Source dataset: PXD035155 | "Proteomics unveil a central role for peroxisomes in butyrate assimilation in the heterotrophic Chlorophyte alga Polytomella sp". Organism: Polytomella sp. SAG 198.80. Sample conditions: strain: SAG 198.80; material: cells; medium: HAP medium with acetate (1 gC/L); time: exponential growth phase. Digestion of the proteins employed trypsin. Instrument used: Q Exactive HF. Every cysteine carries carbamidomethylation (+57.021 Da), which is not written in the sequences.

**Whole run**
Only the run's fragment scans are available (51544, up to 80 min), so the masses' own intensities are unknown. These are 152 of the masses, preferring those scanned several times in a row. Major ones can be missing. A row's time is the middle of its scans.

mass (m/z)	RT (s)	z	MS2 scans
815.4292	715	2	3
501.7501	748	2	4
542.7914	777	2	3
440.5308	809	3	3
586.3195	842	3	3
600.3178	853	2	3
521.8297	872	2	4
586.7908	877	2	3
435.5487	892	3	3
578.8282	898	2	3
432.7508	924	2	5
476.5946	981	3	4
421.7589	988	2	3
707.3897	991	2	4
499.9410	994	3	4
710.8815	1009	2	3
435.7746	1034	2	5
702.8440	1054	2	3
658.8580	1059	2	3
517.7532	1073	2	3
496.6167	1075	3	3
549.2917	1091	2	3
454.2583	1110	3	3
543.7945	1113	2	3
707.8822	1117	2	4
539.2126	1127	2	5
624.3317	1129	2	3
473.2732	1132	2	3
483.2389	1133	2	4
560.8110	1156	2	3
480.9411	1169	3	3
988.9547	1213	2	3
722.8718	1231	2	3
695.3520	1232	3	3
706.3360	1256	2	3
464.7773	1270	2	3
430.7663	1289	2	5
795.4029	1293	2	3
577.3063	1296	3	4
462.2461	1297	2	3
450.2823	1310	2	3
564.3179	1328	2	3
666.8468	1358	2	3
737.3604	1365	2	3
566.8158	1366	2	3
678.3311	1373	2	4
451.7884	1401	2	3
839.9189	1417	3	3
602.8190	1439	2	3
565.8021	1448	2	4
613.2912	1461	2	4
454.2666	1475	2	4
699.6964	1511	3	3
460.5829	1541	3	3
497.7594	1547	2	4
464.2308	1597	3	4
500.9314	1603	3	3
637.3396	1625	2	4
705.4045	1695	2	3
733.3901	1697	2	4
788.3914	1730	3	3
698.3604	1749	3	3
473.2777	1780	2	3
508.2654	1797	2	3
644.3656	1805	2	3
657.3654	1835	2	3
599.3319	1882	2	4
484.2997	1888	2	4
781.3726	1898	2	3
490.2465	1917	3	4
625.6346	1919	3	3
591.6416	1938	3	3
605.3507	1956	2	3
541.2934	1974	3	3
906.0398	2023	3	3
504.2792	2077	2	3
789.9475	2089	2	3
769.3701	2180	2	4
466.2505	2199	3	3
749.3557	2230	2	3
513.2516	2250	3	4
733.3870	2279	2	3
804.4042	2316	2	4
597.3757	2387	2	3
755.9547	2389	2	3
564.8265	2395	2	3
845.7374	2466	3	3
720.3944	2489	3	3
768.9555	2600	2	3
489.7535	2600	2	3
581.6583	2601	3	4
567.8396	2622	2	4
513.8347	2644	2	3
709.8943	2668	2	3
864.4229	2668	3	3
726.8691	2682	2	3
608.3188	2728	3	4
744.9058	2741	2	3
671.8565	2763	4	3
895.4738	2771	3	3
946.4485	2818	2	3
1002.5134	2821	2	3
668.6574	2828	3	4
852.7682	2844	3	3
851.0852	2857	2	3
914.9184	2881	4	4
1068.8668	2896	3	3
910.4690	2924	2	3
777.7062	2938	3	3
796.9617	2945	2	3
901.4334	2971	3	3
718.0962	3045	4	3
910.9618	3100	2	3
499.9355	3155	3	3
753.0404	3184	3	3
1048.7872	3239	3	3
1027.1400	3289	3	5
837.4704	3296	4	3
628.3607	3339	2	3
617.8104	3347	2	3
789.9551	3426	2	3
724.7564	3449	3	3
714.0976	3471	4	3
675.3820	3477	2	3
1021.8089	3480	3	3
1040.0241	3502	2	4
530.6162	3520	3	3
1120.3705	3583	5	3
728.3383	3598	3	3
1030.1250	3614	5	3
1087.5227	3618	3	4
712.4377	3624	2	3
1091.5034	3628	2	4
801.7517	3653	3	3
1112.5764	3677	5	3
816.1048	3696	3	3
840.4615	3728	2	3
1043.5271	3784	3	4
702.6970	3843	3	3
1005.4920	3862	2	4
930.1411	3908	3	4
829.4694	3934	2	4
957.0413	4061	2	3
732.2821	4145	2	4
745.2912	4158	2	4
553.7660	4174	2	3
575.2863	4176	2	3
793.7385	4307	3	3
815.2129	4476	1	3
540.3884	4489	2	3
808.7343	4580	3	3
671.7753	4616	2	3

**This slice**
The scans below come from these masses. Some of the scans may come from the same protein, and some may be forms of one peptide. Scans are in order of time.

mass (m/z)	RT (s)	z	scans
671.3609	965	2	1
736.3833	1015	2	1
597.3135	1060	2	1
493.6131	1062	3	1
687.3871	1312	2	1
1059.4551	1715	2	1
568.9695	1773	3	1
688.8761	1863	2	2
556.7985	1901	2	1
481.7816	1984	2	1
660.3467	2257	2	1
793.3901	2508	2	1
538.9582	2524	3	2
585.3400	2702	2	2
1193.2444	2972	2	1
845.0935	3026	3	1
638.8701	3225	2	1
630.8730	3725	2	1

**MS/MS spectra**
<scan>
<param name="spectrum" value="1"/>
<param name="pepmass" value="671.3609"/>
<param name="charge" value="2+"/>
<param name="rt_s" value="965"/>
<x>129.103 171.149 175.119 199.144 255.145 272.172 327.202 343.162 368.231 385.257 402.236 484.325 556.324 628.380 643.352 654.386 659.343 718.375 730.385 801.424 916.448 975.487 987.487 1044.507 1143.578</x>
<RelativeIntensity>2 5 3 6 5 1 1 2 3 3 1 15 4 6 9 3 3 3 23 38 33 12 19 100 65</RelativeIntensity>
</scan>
Putative peptide: VVVGADASSGNPLR
Confidence: 0.98
Protein: PPM-type phosphatase domain-containing protein (PPAR00522_LOCUS18656, A0A7S0VLJ0, Polytomella parva)
Peak annotations: 171.149 a(2) | 175.119 y(1) | 199.144 b(2) | 327.202 int(VVGA) | 343.162 int(VGAD) | 368.231 y(3)-NH3 | 385.257 y(3) | 556.324 y(5) | 643.352 y(6) | 730.385 y(7) | 801.424 y(8) | 916.448 y(9) | 987.487 y(10) | 1044.507 y(11) | 1143.578 y(12)

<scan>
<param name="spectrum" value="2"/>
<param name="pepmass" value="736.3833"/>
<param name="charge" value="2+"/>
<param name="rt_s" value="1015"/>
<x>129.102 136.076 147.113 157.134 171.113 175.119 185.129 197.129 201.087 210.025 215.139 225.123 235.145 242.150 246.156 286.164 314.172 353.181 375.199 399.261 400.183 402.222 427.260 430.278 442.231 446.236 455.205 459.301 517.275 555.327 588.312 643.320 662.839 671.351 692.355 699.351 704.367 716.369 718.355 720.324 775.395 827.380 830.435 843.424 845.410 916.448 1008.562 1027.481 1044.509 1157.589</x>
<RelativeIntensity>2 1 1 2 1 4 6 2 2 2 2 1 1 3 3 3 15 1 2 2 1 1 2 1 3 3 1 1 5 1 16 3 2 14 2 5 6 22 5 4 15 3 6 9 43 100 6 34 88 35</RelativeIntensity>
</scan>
Putative peptide: LAEIQAEQAAAEAR as its M+1 isotope
Confidence: 0.99
Protein: Uncharacterized protein (PPAR00522_LOCUS6785, A0A7S0UZK1, Polytomella parva)
Peak annotations: 157.134 a(2) | 175.119 y(1) | 185.129 b(2) | 201.087 int(AE) | 242.150 int(IQ) | 246.156 y(2) | 314.172 b(3) | 375.199 y(3) | 400.183 int(AEQA) | 442.231 int(AEIQ) | 446.236 y(4) | 517.275 y(5) | 588.312 y(6) | 716.369 y(7) | 845.410 y(8) | 916.448 y(9) | 1027.481 y(10)-NH3 | 1044.509 y(10) | 1157.589 y(11)

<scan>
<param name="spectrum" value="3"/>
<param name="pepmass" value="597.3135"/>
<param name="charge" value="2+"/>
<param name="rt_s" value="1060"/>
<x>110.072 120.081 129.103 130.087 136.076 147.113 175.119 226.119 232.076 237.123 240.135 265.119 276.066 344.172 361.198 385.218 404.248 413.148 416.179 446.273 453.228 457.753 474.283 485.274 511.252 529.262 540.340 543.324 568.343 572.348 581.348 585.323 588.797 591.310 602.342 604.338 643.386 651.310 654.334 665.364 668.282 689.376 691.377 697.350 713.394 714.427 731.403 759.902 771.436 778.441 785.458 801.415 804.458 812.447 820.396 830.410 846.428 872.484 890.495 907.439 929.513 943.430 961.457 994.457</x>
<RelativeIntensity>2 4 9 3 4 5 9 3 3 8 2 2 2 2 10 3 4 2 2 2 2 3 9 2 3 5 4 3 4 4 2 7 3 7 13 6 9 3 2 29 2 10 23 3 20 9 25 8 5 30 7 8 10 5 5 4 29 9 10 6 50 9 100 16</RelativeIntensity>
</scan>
Putative peptide: TYGSAAAAAAAIR
Confidence: 0.99
Protein: Uncharacterized protein (PPAR00522_LOCUS22681, A0A7S0YUN7, Polytomella parva)
Peak annotations: 136.076 immonium Y | 175.119 y(1) | 237.123 a(2) | 265.119 b(2) | 572.348 y(6) | 588.797 parent-NH3(2+) | 643.386 y(7) | 714.427 y(8) | 785.458 y(9) | 872.484 y(10) | 929.513 y(11)

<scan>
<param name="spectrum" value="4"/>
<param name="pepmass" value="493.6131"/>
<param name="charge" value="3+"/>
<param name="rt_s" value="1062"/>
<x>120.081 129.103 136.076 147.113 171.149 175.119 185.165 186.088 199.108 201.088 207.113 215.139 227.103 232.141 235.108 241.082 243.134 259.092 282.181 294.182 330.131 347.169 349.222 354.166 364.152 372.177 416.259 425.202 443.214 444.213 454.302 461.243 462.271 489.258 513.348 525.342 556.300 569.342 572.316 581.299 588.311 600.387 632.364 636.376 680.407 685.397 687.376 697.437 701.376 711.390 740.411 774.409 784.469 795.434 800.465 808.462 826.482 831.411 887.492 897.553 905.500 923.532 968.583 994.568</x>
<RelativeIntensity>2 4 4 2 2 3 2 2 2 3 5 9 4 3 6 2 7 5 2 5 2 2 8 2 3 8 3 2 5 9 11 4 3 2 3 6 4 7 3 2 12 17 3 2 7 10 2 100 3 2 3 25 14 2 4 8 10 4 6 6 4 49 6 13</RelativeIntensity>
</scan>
Putative peptide: LEEIAPEPSLRPK
Confidence: 0.99
Protein: GST C-terminal domain-containing protein (PPAR00522_LOCUS1047, A0A7S0UPD7, Polytomella parva)
Peak annotations: 129.103 y(1)-H2O | 147.113 y(1) | 199.108 int(PE-CO) | 215.139 a(2) | 227.103 int(PE) | 241.082 int(EE-H2O) | 243.134 b(2) | 259.092 int(EE) | 282.181 int(IAP) | 349.222 y(6)(2+) | 354.166 b(3)-H2O | 372.177 b(3) | 443.214 int(EEIA) | 462.271 y(8)(2+) | 513.348 y(4) | 556.300 b(5) | 600.387 y(5) | 680.407 y(6)-NH3 | 697.437 y(6) | 808.462 y(7)-H2O | 826.482 y(7) | 923.532 y(8) | 994.568 y(9)
Looks chimeric with: VLSVGDGIAR (2+, m/z 493.79): 175.119 y(1) | 416.259 y(4) | 588.311 y(6) | 687.376 y(7) | 774.409 y(8) | 887.492 y(9)

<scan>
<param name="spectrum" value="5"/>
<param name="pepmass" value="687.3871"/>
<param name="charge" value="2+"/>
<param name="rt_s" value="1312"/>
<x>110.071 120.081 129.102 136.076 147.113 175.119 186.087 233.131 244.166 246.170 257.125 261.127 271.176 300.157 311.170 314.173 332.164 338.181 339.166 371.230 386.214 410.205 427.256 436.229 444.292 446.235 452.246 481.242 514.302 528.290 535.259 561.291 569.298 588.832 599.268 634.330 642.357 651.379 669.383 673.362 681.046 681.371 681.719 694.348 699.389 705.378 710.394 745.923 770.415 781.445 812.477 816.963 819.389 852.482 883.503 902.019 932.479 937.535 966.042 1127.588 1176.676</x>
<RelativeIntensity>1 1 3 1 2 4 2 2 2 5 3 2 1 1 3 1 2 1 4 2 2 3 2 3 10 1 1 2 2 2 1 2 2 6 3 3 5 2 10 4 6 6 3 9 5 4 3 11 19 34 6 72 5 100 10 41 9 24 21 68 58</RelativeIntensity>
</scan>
Putative peptide: GLSIRDGLQKMR
Confidence: 0.55
Protein: Mitochondrial carrier protein (PPAR00522_LOCUS11712, A0A6U0VR38, Polytomella parva), if the peptide is right
Peak annotations: 175.119 y(1) | 371.230 b(4) | 642.357 b(6) | 681.371 b(7)-H2O | 699.389 b(7) | 812.477 b(8)
Looks chimeric with: QGAVAAAASRPPVIPAGVAEAR (3+, m/z 687.05): 186.087 b(2) | 257.125 b(3) | 446.235 y(4) | 673.362 y(7) | 770.415 y(8) | 883.503 y(9) | 1176.676 y(12)

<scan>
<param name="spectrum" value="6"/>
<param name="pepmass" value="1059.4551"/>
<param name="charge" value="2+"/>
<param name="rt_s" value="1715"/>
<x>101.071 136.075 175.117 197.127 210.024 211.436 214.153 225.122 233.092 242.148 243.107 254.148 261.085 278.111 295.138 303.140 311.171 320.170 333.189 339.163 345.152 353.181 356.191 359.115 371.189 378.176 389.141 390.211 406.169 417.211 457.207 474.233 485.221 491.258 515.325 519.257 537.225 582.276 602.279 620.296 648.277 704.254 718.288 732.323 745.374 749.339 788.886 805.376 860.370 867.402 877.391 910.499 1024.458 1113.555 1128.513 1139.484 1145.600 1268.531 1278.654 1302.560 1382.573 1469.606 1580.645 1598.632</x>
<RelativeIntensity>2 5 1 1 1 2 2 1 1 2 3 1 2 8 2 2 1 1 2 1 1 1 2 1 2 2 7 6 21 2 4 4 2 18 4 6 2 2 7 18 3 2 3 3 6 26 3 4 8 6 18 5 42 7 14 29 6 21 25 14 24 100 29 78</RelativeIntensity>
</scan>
Putative peptide: YNQLESNEDFQEETGWK as its M+1 isotope
Confidence: 0.99
Protein: Transmembrane 9 superfamily member (PPAR00522_LOCUS17854, A0A7S0VFI0, Polytomella parva)
Peak annotations: 101.071 immonium Q | 136.075 immonium Y | 214.153 int(QL-CO) | 242.148 int(QL) | 243.107 int(NQ) | 261.085 b(2)-NH3 | 278.111 b(2) | 333.189 y(2) | 345.152 int(TGW) | 353.181 int(QLE-H2O) | 356.191 int(NQL) | 359.115 int(NED) | 371.189 int(QLE) | 378.176 a(3) | 389.141 b(3)-NH3 | 390.211 y(3) | 406.169 b(3) | 474.233 y(4)-NH3 | 491.258 y(4) | 519.257 b(4) | 602.279 y(5)-H2O | 620.296 y(5) | 718.288 b(6)-NH3 | 749.339 y(6) | 860.370 y(7)-NH3 | 877.391 y(7) | 1024.458 y(8) | 1139.484 y(9) | 1268.531 y(10) | 1382.573 y(11) | 1469.606 y(12) | 1580.645 y(13)-H2O | 1598.632 y(13)

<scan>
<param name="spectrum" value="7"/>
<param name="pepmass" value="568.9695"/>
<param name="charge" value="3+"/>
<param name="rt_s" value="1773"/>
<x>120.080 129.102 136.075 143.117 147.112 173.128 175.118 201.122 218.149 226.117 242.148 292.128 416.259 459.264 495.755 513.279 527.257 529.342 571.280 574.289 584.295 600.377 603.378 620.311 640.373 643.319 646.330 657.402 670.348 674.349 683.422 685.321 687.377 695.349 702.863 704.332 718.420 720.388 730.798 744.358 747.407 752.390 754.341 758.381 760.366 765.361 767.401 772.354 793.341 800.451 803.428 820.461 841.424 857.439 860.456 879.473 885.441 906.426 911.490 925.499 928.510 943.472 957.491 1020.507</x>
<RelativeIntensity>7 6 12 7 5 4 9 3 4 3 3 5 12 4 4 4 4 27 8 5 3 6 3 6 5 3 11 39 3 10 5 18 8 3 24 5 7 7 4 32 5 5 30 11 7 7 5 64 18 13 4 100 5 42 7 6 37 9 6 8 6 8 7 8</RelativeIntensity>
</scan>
Putative peptide: GDRIENSLYQIQIR
Confidence: 0.99
Protein: Transmembrane 9 superfamily member (PPAR00522_LOCUS17854, A0A7S0VFI0, Polytomella parva)
Peak annotations: 136.075 immonium Y | 173.128 int(SL-CO) | 175.118 y(1) | 201.122 int(SL) | 242.148 int(QI) | 292.128 int(YQ) | 416.259 y(3) | 529.342 y(4) | 571.280 b(5) | 640.373 y(5)-NH3 | 657.402 y(5) | 685.321 b(6) | 744.358 a(7) | 754.341 b(7)-H2O | 772.354 b(7) | 803.428 y(6)-NH3 | 820.461 y(6) | 857.439 a(8) | 885.441 b(8)
Looks chimeric with: LPQLIDAVNR (2+, m/z 569.83): 459.264 y(4) | 574.289 y(5) | 687.377 y(6) | 928.510 y(8)

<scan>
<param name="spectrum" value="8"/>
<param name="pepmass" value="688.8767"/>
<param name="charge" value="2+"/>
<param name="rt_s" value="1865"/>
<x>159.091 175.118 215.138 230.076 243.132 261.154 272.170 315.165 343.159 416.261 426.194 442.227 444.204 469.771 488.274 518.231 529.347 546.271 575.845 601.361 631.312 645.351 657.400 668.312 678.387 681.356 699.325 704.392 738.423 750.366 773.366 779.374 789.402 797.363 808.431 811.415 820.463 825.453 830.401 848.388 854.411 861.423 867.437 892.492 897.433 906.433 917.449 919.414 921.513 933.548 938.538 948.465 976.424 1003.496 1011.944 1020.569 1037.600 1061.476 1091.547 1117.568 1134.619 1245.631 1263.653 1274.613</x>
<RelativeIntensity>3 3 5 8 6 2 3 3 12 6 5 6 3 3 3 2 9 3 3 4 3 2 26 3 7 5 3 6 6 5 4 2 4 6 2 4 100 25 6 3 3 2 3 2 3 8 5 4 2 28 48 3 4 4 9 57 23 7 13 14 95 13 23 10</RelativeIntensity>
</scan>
Relative to scan 7, the neutral mass is about 328.15 Da lighter. Shared peaks include scan 7's y(1), y(3), y(4), y(5) and y(6). Shifted by that mass: scan 7's b(5) to 243.132 (b(2) here), b(7) to 444.204 (b(4) here).
Putative peptide: IENSLYQIQIR
Confidence: 0.99
Protein: Transmembrane 9 superfamily member (PPAR00522_LOCUS17854, A0A7S0VFI0, Polytomella parva)
Peak annotations: 175.118 y(1) | 215.138 a(2) | 243.132 b(2) | 315.165 int(NSL) | 416.261 y(3) | 426.194 b(4)-H2O | 444.204 b(4) | 529.347 y(4) | 657.400 y(5) | 820.463 y(6) | 830.401 b(7)-H2O | 933.548 y(7) | 1020.569 y(8) | 1134.619 y(9) | 1263.653 y(10)

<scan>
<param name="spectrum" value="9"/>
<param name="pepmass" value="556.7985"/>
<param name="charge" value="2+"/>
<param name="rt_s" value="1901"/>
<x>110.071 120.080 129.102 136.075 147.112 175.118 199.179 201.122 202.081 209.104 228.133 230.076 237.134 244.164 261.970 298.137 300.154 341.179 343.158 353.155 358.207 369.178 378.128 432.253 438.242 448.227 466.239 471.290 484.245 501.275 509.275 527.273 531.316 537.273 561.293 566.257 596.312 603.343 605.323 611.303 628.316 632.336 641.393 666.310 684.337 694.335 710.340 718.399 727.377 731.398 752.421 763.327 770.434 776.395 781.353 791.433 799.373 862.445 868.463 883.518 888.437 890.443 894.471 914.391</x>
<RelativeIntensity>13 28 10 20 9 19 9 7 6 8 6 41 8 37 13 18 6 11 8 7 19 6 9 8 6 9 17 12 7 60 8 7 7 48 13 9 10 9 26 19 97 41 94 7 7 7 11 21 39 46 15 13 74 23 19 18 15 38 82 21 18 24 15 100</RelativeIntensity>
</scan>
Putative peptide: DNLEGLLNPK
Confidence: 0.99
Protein: Large ribosomal subunit protein uL15/eL18 domain-containing protein (PPAR00522_LOCUS15275, A0A7S0VE23, Polytomella parva)
Peak annotations: 129.102 y(1)-H2O | 147.112 y(1) | 202.081 a(2) | 230.076 b(2) | 244.164 y(2) | 300.154 int(LEG) | 341.179 y(3)-NH3 | 343.158 b(3) | 358.207 y(3) | 471.290 y(4) | 641.393 y(6) | 752.421 y(7)-H2O | 770.434 y(7) | 883.518 y(8)

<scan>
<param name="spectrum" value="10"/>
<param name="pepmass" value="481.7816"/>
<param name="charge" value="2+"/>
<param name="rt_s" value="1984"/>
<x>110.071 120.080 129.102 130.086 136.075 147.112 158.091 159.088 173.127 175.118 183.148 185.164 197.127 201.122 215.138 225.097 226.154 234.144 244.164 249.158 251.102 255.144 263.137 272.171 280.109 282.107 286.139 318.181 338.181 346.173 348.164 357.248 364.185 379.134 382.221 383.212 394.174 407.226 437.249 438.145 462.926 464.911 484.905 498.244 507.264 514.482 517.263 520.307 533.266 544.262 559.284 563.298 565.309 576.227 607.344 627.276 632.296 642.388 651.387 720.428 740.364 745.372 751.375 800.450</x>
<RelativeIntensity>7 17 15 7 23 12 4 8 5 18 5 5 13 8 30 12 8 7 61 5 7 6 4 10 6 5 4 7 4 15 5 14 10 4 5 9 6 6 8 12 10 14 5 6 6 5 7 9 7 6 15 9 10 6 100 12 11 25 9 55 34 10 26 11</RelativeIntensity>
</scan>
Putative peptide: ELLSYLPK
Confidence: 0.99
Protein: Uncharacterized protein (PPAR00522_LOCUS22275, A0A7S0VQ52, Polytomella parva)
Peak annotations: 129.102 y(1)-H2O | 130.086 y(1)-NH3 | 136.075 immonium Y | 147.112 y(1) | 215.138 a(2) | 226.154 y(2)-H2O | 244.164 y(2) | 346.173 int(LSY-H2O) | 357.248 y(3) | 364.185 int(LSY) | 520.307 y(4) | 607.344 y(5) | 720.428 y(6)

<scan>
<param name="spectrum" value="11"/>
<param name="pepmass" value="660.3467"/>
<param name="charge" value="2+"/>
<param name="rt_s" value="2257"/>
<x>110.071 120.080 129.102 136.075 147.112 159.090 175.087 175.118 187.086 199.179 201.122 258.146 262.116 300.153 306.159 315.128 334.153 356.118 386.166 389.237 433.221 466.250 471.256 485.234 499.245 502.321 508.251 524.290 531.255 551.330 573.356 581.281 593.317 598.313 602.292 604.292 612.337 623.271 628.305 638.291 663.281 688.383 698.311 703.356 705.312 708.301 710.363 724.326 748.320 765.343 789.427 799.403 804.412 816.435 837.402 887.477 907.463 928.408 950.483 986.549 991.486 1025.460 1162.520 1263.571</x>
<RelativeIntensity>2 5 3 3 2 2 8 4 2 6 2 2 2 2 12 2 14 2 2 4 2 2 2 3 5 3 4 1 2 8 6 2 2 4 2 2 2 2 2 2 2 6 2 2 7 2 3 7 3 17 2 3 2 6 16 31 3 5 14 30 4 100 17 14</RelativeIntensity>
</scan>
Putative peptide: FWVAQDALIEK
Confidence: 0.99
Protein: PPM-type phosphatase domain-containing protein (PPAR00522_LOCUS18656, A0A7S0VLJ0, Polytomella parva)
Peak annotations: 120.080 immonium F | 129.102 y(1)-H2O | 147.112 y(1) | 159.090 immonium W | 258.146 y(2)-H2O | 300.153 int(DAL) | 306.159 a(2) | 315.128 int(AQD) | 334.153 b(2) | 386.166 int(AQDA) | 389.237 y(3) | 433.221 b(3) | 502.321 y(4) | 573.356 y(5) | 688.383 y(6) | 816.435 y(7) | 887.477 y(8) | 986.549 y(9)
Looks chimeric with: LIDNGSITHPYPFCWR (3+, m/z 659.32): 175.118 y(1) | 765.343 y(5) | 928.408 y(6) | 1025.460 y(7) | 1162.520 y(8) | 1263.571 y(9)

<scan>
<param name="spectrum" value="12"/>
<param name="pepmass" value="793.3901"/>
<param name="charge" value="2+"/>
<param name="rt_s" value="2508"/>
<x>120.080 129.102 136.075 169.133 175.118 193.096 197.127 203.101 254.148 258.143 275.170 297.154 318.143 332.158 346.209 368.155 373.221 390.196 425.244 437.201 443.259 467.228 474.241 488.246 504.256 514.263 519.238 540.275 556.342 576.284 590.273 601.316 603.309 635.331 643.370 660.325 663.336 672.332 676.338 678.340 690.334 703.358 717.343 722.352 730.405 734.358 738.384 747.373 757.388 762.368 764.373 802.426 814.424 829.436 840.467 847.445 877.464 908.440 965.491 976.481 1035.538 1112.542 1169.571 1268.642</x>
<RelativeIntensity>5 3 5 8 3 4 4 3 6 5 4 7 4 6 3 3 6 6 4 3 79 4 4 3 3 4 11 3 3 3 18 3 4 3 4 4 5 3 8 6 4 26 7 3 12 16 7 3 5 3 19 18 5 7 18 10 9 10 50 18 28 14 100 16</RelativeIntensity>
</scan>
Putative peptide: GYPVGFYVLAENEK
Confidence: 0.99
Protein: Transmembrane 9 superfamily member (PPAR00522_LOCUS17854, A0A7S0VFI0, Polytomella parva)
Peak annotations: 120.080 immonium F | 129.102 y(1)-H2O | 136.075 immonium Y | 169.133 int(PV-CO) | 193.096 a(2) | 197.127 int(PV) | 254.148 int(PVG) | 258.143 y(2)-H2O | 318.143 b(3) | 390.196 y(3) | 467.228 int(VGFY) | 519.238 y(4) | 576.284 y(10)-H2O(2+) | 590.273 y(5) | 703.358 y(6) | 802.426 y(7) | 965.491 y(8) | 1112.542 y(9) | 1169.571 y(10) | 1268.642 y(11)

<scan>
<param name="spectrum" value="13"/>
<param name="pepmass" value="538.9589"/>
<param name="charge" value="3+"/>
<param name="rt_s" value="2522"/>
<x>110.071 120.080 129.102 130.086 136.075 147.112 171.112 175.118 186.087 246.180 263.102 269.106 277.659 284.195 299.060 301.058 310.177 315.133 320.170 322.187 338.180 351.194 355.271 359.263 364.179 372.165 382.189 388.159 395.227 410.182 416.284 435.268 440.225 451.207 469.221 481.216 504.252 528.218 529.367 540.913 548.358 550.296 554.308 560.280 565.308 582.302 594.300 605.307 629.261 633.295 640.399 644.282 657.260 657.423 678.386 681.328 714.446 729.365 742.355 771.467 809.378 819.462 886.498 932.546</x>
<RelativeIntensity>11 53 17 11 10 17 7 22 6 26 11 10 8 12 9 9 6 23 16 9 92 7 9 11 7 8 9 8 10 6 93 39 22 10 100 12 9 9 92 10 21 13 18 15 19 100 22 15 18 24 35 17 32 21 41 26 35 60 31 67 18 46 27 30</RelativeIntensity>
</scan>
Putative peptide: SLHMLFDGGQLGLVK
Confidence: 0.99
Protein: Large ribosomal subunit protein uL15/eL18 domain-containing protein (PPAR00522_LOCUS15275, A0A7S0VE23, Polytomella parva)
Peak annotations: 110.071 immonium H | 120.080 immonium F | 129.102 y(1)-H2O | 130.086 y(1)-NH3 | 147.112 y(1) | 171.112 int(LG) | 186.087 int(GQ) | 246.180 y(2) | 263.102 int(FD) | 269.106 int(HM) | 284.195 int(LGL) | 320.170 b(3)-H2O | 338.180 b(3) | 359.263 y(3) | 382.189 int(LHM) | 416.284 y(4) | 469.221 b(4) | 529.367 y(5) | 554.308 a(5) | 565.308 y(11)-NH3(2+) | 582.302 b(5) | 640.399 y(6)-NH3 | 657.423 y(6) | 714.446 y(7) | 729.365 b(6) | 771.467 y(8) | 886.498 y(9)

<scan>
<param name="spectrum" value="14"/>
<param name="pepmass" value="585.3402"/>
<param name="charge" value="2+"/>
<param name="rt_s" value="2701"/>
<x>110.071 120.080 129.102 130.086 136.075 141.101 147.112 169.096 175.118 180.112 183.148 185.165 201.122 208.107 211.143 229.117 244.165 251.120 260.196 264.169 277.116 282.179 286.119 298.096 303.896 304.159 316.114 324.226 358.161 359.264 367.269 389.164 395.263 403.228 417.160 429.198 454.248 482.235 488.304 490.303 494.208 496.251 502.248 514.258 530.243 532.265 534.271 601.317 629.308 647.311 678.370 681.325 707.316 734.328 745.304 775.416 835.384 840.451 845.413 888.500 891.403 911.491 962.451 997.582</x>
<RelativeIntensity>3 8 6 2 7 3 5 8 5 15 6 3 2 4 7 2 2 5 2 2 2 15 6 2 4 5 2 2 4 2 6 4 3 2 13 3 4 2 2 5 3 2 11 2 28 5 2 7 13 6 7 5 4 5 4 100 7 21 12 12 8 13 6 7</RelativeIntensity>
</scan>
Putative peptide: APLIPGMMLVK
Confidence: 0.99
Protein: Homoserine kinase (PPAR00522_LOCUS14099, A0A7S0V4A6, Polytomella parva)
Peak annotations: 129.102 y(1)-H2O | 130.086 y(1)-NH3 | 141.101 a(2) | 147.112 y(1) | 169.096 b(2) | 264.169 b(3)-H2O | 282.179 b(3) | 286.119 int(PGM) | 324.226 int(PLI) | 359.264 y(3) | 367.269 a(4) | 395.263 b(4) | 417.160 int(PGMM) | 490.303 y(4) | 530.243 int(PGMML) | 629.308 int(PGMMLV) | 678.370 y(6) | 775.416 y(7) | 888.500 y(8)

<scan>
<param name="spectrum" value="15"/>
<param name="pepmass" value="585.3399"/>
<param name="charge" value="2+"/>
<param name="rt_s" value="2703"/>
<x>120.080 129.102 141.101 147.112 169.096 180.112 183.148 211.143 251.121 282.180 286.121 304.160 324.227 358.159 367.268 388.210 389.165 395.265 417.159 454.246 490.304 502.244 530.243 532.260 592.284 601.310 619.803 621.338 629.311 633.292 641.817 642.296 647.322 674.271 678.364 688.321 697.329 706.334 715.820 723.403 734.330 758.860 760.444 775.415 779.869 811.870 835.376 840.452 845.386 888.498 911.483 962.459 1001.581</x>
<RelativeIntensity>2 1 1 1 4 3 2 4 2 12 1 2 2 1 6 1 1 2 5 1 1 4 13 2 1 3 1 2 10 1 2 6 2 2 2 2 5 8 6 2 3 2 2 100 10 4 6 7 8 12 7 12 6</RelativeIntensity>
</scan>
Same precursor as scan 14 and at about the same time. The peaks in common include scan 14's b(2), b(3), b(4), y(1), y(4), y(6), y(7) and y(8).
Putative peptide: APLIPGMMLVK
Confidence: 0.99
Protein: Homoserine kinase (PPAR00522_LOCUS14099, A0A7S0V4A6, Polytomella parva)
Peak annotations: 129.102 y(1)-H2O | 141.101 a(2) | 147.112 y(1) | 169.096 b(2) | 183.148 int(PL-CO) | 211.143 int(PL) | 282.180 b(3) | 286.121 int(PGM) | 324.227 int(PLI) | 367.268 a(4) | 388.210 y(7)(2+) | 395.265 b(4) | 417.159 int(PGMM) | 490.304 y(4) | 530.243 int(PGMML) | 621.338 y(5) | 629.311 int(PGMMLV) | 678.364 y(6) | 775.415 y(7) | 888.498 y(8) | 1001.581 y(9)

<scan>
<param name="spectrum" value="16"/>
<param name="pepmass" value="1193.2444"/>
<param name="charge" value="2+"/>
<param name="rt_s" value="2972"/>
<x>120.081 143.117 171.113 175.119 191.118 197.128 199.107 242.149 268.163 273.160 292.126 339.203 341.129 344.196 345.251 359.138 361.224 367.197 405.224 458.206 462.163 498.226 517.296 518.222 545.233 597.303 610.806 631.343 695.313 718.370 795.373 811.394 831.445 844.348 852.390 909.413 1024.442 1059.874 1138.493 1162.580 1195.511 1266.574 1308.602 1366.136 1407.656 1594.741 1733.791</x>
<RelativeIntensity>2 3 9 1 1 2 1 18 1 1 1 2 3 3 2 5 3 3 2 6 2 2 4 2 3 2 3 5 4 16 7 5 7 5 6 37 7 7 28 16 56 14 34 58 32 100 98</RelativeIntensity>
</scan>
Putative peptide: no peptide assigned

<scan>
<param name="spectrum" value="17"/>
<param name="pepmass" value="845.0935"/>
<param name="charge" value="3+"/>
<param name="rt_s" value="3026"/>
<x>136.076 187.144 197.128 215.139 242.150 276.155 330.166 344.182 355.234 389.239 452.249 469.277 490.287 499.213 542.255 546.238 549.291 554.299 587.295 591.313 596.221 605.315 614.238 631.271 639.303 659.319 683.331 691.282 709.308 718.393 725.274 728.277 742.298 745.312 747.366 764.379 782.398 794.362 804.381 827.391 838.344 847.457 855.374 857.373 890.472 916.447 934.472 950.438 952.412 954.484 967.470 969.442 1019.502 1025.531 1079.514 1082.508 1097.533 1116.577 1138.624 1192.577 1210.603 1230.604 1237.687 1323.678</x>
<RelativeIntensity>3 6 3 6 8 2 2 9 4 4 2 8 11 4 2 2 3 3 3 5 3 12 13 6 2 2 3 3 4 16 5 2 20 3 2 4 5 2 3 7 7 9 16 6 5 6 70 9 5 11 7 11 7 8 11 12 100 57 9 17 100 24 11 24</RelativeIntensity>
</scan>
Putative peptide: AAVLNPSEANDQILYSELDTLEK
Confidence: 0.99
Protein: GST C-terminal domain-containing protein (PPAR00522_LOCUS1047, A0A7S0UPD7, Polytomella parva)
Peak annotations: 136.076 immonium Y | 187.144 int(TL-CO) | 197.128 int(TL-H2O) | 215.139 int(TL) | 242.150 b(3) | 276.155 y(2) | 330.166 int(SEL) | 344.182 int(TLE) | 355.234 b(4) | 389.239 y(3) | 452.249 b(5)-NH3 | 469.277 b(5) | 490.287 y(4) | 499.213 int(PSEAN) | 605.315 y(5) | 614.238 int(PSEAND) | 718.393 y(6) | 782.398 b(8) | 934.472 y(8) | 1079.514 y(9)-H2O | 1082.508 b(11) | 1097.533 y(9)

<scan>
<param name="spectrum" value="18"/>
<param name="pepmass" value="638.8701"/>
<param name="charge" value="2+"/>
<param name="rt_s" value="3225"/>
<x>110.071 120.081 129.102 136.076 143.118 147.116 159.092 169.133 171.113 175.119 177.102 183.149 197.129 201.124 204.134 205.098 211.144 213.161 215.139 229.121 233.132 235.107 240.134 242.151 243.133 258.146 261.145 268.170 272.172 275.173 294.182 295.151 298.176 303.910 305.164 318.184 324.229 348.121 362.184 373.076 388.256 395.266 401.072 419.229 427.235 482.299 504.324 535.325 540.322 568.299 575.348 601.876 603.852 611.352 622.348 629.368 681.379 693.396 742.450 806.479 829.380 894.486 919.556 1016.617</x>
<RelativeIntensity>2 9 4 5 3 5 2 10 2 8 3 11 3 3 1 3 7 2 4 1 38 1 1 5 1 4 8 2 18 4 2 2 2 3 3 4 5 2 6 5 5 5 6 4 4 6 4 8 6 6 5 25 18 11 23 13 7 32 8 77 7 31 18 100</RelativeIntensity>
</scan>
Putative peptide: M[Oxidation]LPILASFLQK
Confidence: 0.99
Protein: PPM-type phosphatase domain-containing protein (PPAR00522_LOCUS18656, A0A7S0VLJ0, Polytomella parva)
Peak annotations: 120.081 immonium F | 129.102 y(1)-H2O | 183.149 int(LP-CO) | 197.129 b(2)-CH4SO | 211.144 int(LP) | 233.132 a(2) | 235.107 int(SF) | 242.151 int(LQ) | 258.146 y(2)-NH3 | 275.173 y(2) | 294.182 b(3)-CH4SO | 324.229 int(LPI) | 388.256 y(3) | 395.266 int(PILA) | 419.229 int(LASF) | 482.299 int(PILAS) | 535.325 y(4) | 629.368 int(PILASF) | 693.396 y(6) | 806.479 y(7) | 919.556 y(8) | 1016.617 y(9)

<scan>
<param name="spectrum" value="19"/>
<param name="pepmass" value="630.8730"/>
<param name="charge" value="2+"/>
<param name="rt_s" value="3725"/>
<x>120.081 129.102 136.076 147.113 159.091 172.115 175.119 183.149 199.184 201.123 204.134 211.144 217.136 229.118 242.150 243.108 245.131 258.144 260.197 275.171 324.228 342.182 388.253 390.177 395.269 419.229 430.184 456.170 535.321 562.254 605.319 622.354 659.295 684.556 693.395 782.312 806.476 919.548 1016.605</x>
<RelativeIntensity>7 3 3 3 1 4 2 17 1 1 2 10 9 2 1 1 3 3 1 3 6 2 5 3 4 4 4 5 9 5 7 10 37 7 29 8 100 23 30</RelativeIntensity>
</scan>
Relative to scan 18, this peptide measures about 15.99 Da lighter. Shared peaks include scan 18's y(2), y(3), y(4), y(6), y(7), y(8) and y(9).
Putative peptide: MLPILASFLQK
Confidence: 0.99
Protein: PPM-type phosphatase domain-containing protein (PPAR00522_LOCUS18656, A0A7S0VLJ0, Polytomella parva)
Peak annotations: 120.081 immonium F | 129.102 y(1)-H2O | 147.113 y(1) | 183.149 int(LP-CO) | 211.144 int(LP) | 217.136 a(2) | 242.150 int(LQ) | 245.131 b(2) | 258.144 y(2)-NH3 | 275.171 y(2) | 324.228 int(LPI) | 342.182 b(3) | 388.253 y(3) | 419.229 int(LASF) | 535.321 y(4) | 605.319 y(5)-NH3 | 622.354 y(5) | 693.395 y(6) | 806.476 y(7) | 919.548 y(8) | 1016.605 y(9)

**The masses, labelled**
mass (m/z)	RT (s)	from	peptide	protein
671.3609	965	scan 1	VVVGADASSGNPLR	PPM-type phosphatase domain-containing protein (A0A7S0VLJ0)
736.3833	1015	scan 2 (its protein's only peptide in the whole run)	LAEIQAEQAAAEAR as its M+1 isotope	Uncharacterized protein (A0A7S0UZK1) (rests on one peptide)
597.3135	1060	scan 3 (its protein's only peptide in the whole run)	TYGSAAAAAAAIR	Uncharacterized protein (A0A7S0YUN7) (rests on one peptide)
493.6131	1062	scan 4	LEEIAPEPSLRPK	GST C-terminal domain-containing protein (A0A7S0UPD7)
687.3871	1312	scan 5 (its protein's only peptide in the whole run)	GLSIRDGLQKMR (uncertain)	Mitochondrial carrier protein (A0A6U0VR38), if the peptide is right (rests on one peptide)
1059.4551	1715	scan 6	YNQLESNEDFQEETGWK as its M+1 isotope	Transmembrane 9 superfamily member (A0A7S0VFI0)
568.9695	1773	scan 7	GDRIENSLYQIQIR	Transmembrane 9 superfamily member (A0A7S0VFI0)
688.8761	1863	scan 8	IENSLYQIQIR	Transmembrane 9 superfamily member (A0A7S0VFI0)
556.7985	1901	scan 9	DNLEGLLNPK	Large ribosomal subunit protein uL15/eL18 domain-containing protein (A0A7S0VE23)
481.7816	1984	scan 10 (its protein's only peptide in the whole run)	ELLSYLPK	Uncharacterized protein (A0A7S0VQ52) (rests on one peptide)
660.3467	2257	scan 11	FWVAQDALIEK	PPM-type phosphatase domain-containing protein (A0A7S0VLJ0)
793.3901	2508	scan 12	GYPVGFYVLAENEK	Transmembrane 9 superfamily member (A0A7S0VFI0)
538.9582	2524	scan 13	SLHMLFDGGQLGLVK	Large ribosomal subunit protein uL15/eL18 domain-containing protein (A0A7S0VE23)
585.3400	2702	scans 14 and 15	APLIPGMMLVK	Homoserine kinase (A0A7S0V4A6)
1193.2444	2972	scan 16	unlabelled	-
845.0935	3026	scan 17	AAVLNPSEANDQILYSELDTLEK	GST C-terminal domain-containing protein (A0A7S0UPD7)
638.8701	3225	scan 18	M[Oxidation]LPILASFLQK	PPM-type phosphatase domain-containing protein (A0A7S0VLJ0)
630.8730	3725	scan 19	MLPILASFLQK	PPM-type phosphatase domain-containing protein (A0A7S0VLJ0)

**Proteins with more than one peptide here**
- Scans 1, 11, 18 and 19: 3 peptides of PPM-type phosphatase domain-containing protein (PPAR00522_LOCUS18656, A0A7S0VLJ0, Polytomella parva). These scans cover residues 29-42, 111-121 and 153-163 of its 496 residues.
- Scans 4 and 17: 2 peptides of GST C-terminal domain-containing protein (PPAR00522_LOCUS1047, A0A7S0UPD7, Polytomella parva). These scans cover residues 119-131 and 146-168 of its 257 residues.
- Scans 6, 7, 8 and 12: 4 peptides of Transmembrane 9 superfamily member (PPAR00522_LOCUS17854, A0A7S0VFI0, Polytomella parva). These scans cover residues 80-93, 155-168 and 310-326 of its 640 residues.
- Scans 9 and 13: 2 peptides of Large ribosomal subunit protein uL15/eL18 domain-containing protein (PPAR00522_LOCUS15275, A0A7S0VE23, Polytomella parva). These scans cover residues 107-121 and 218-227 of its 262 residues.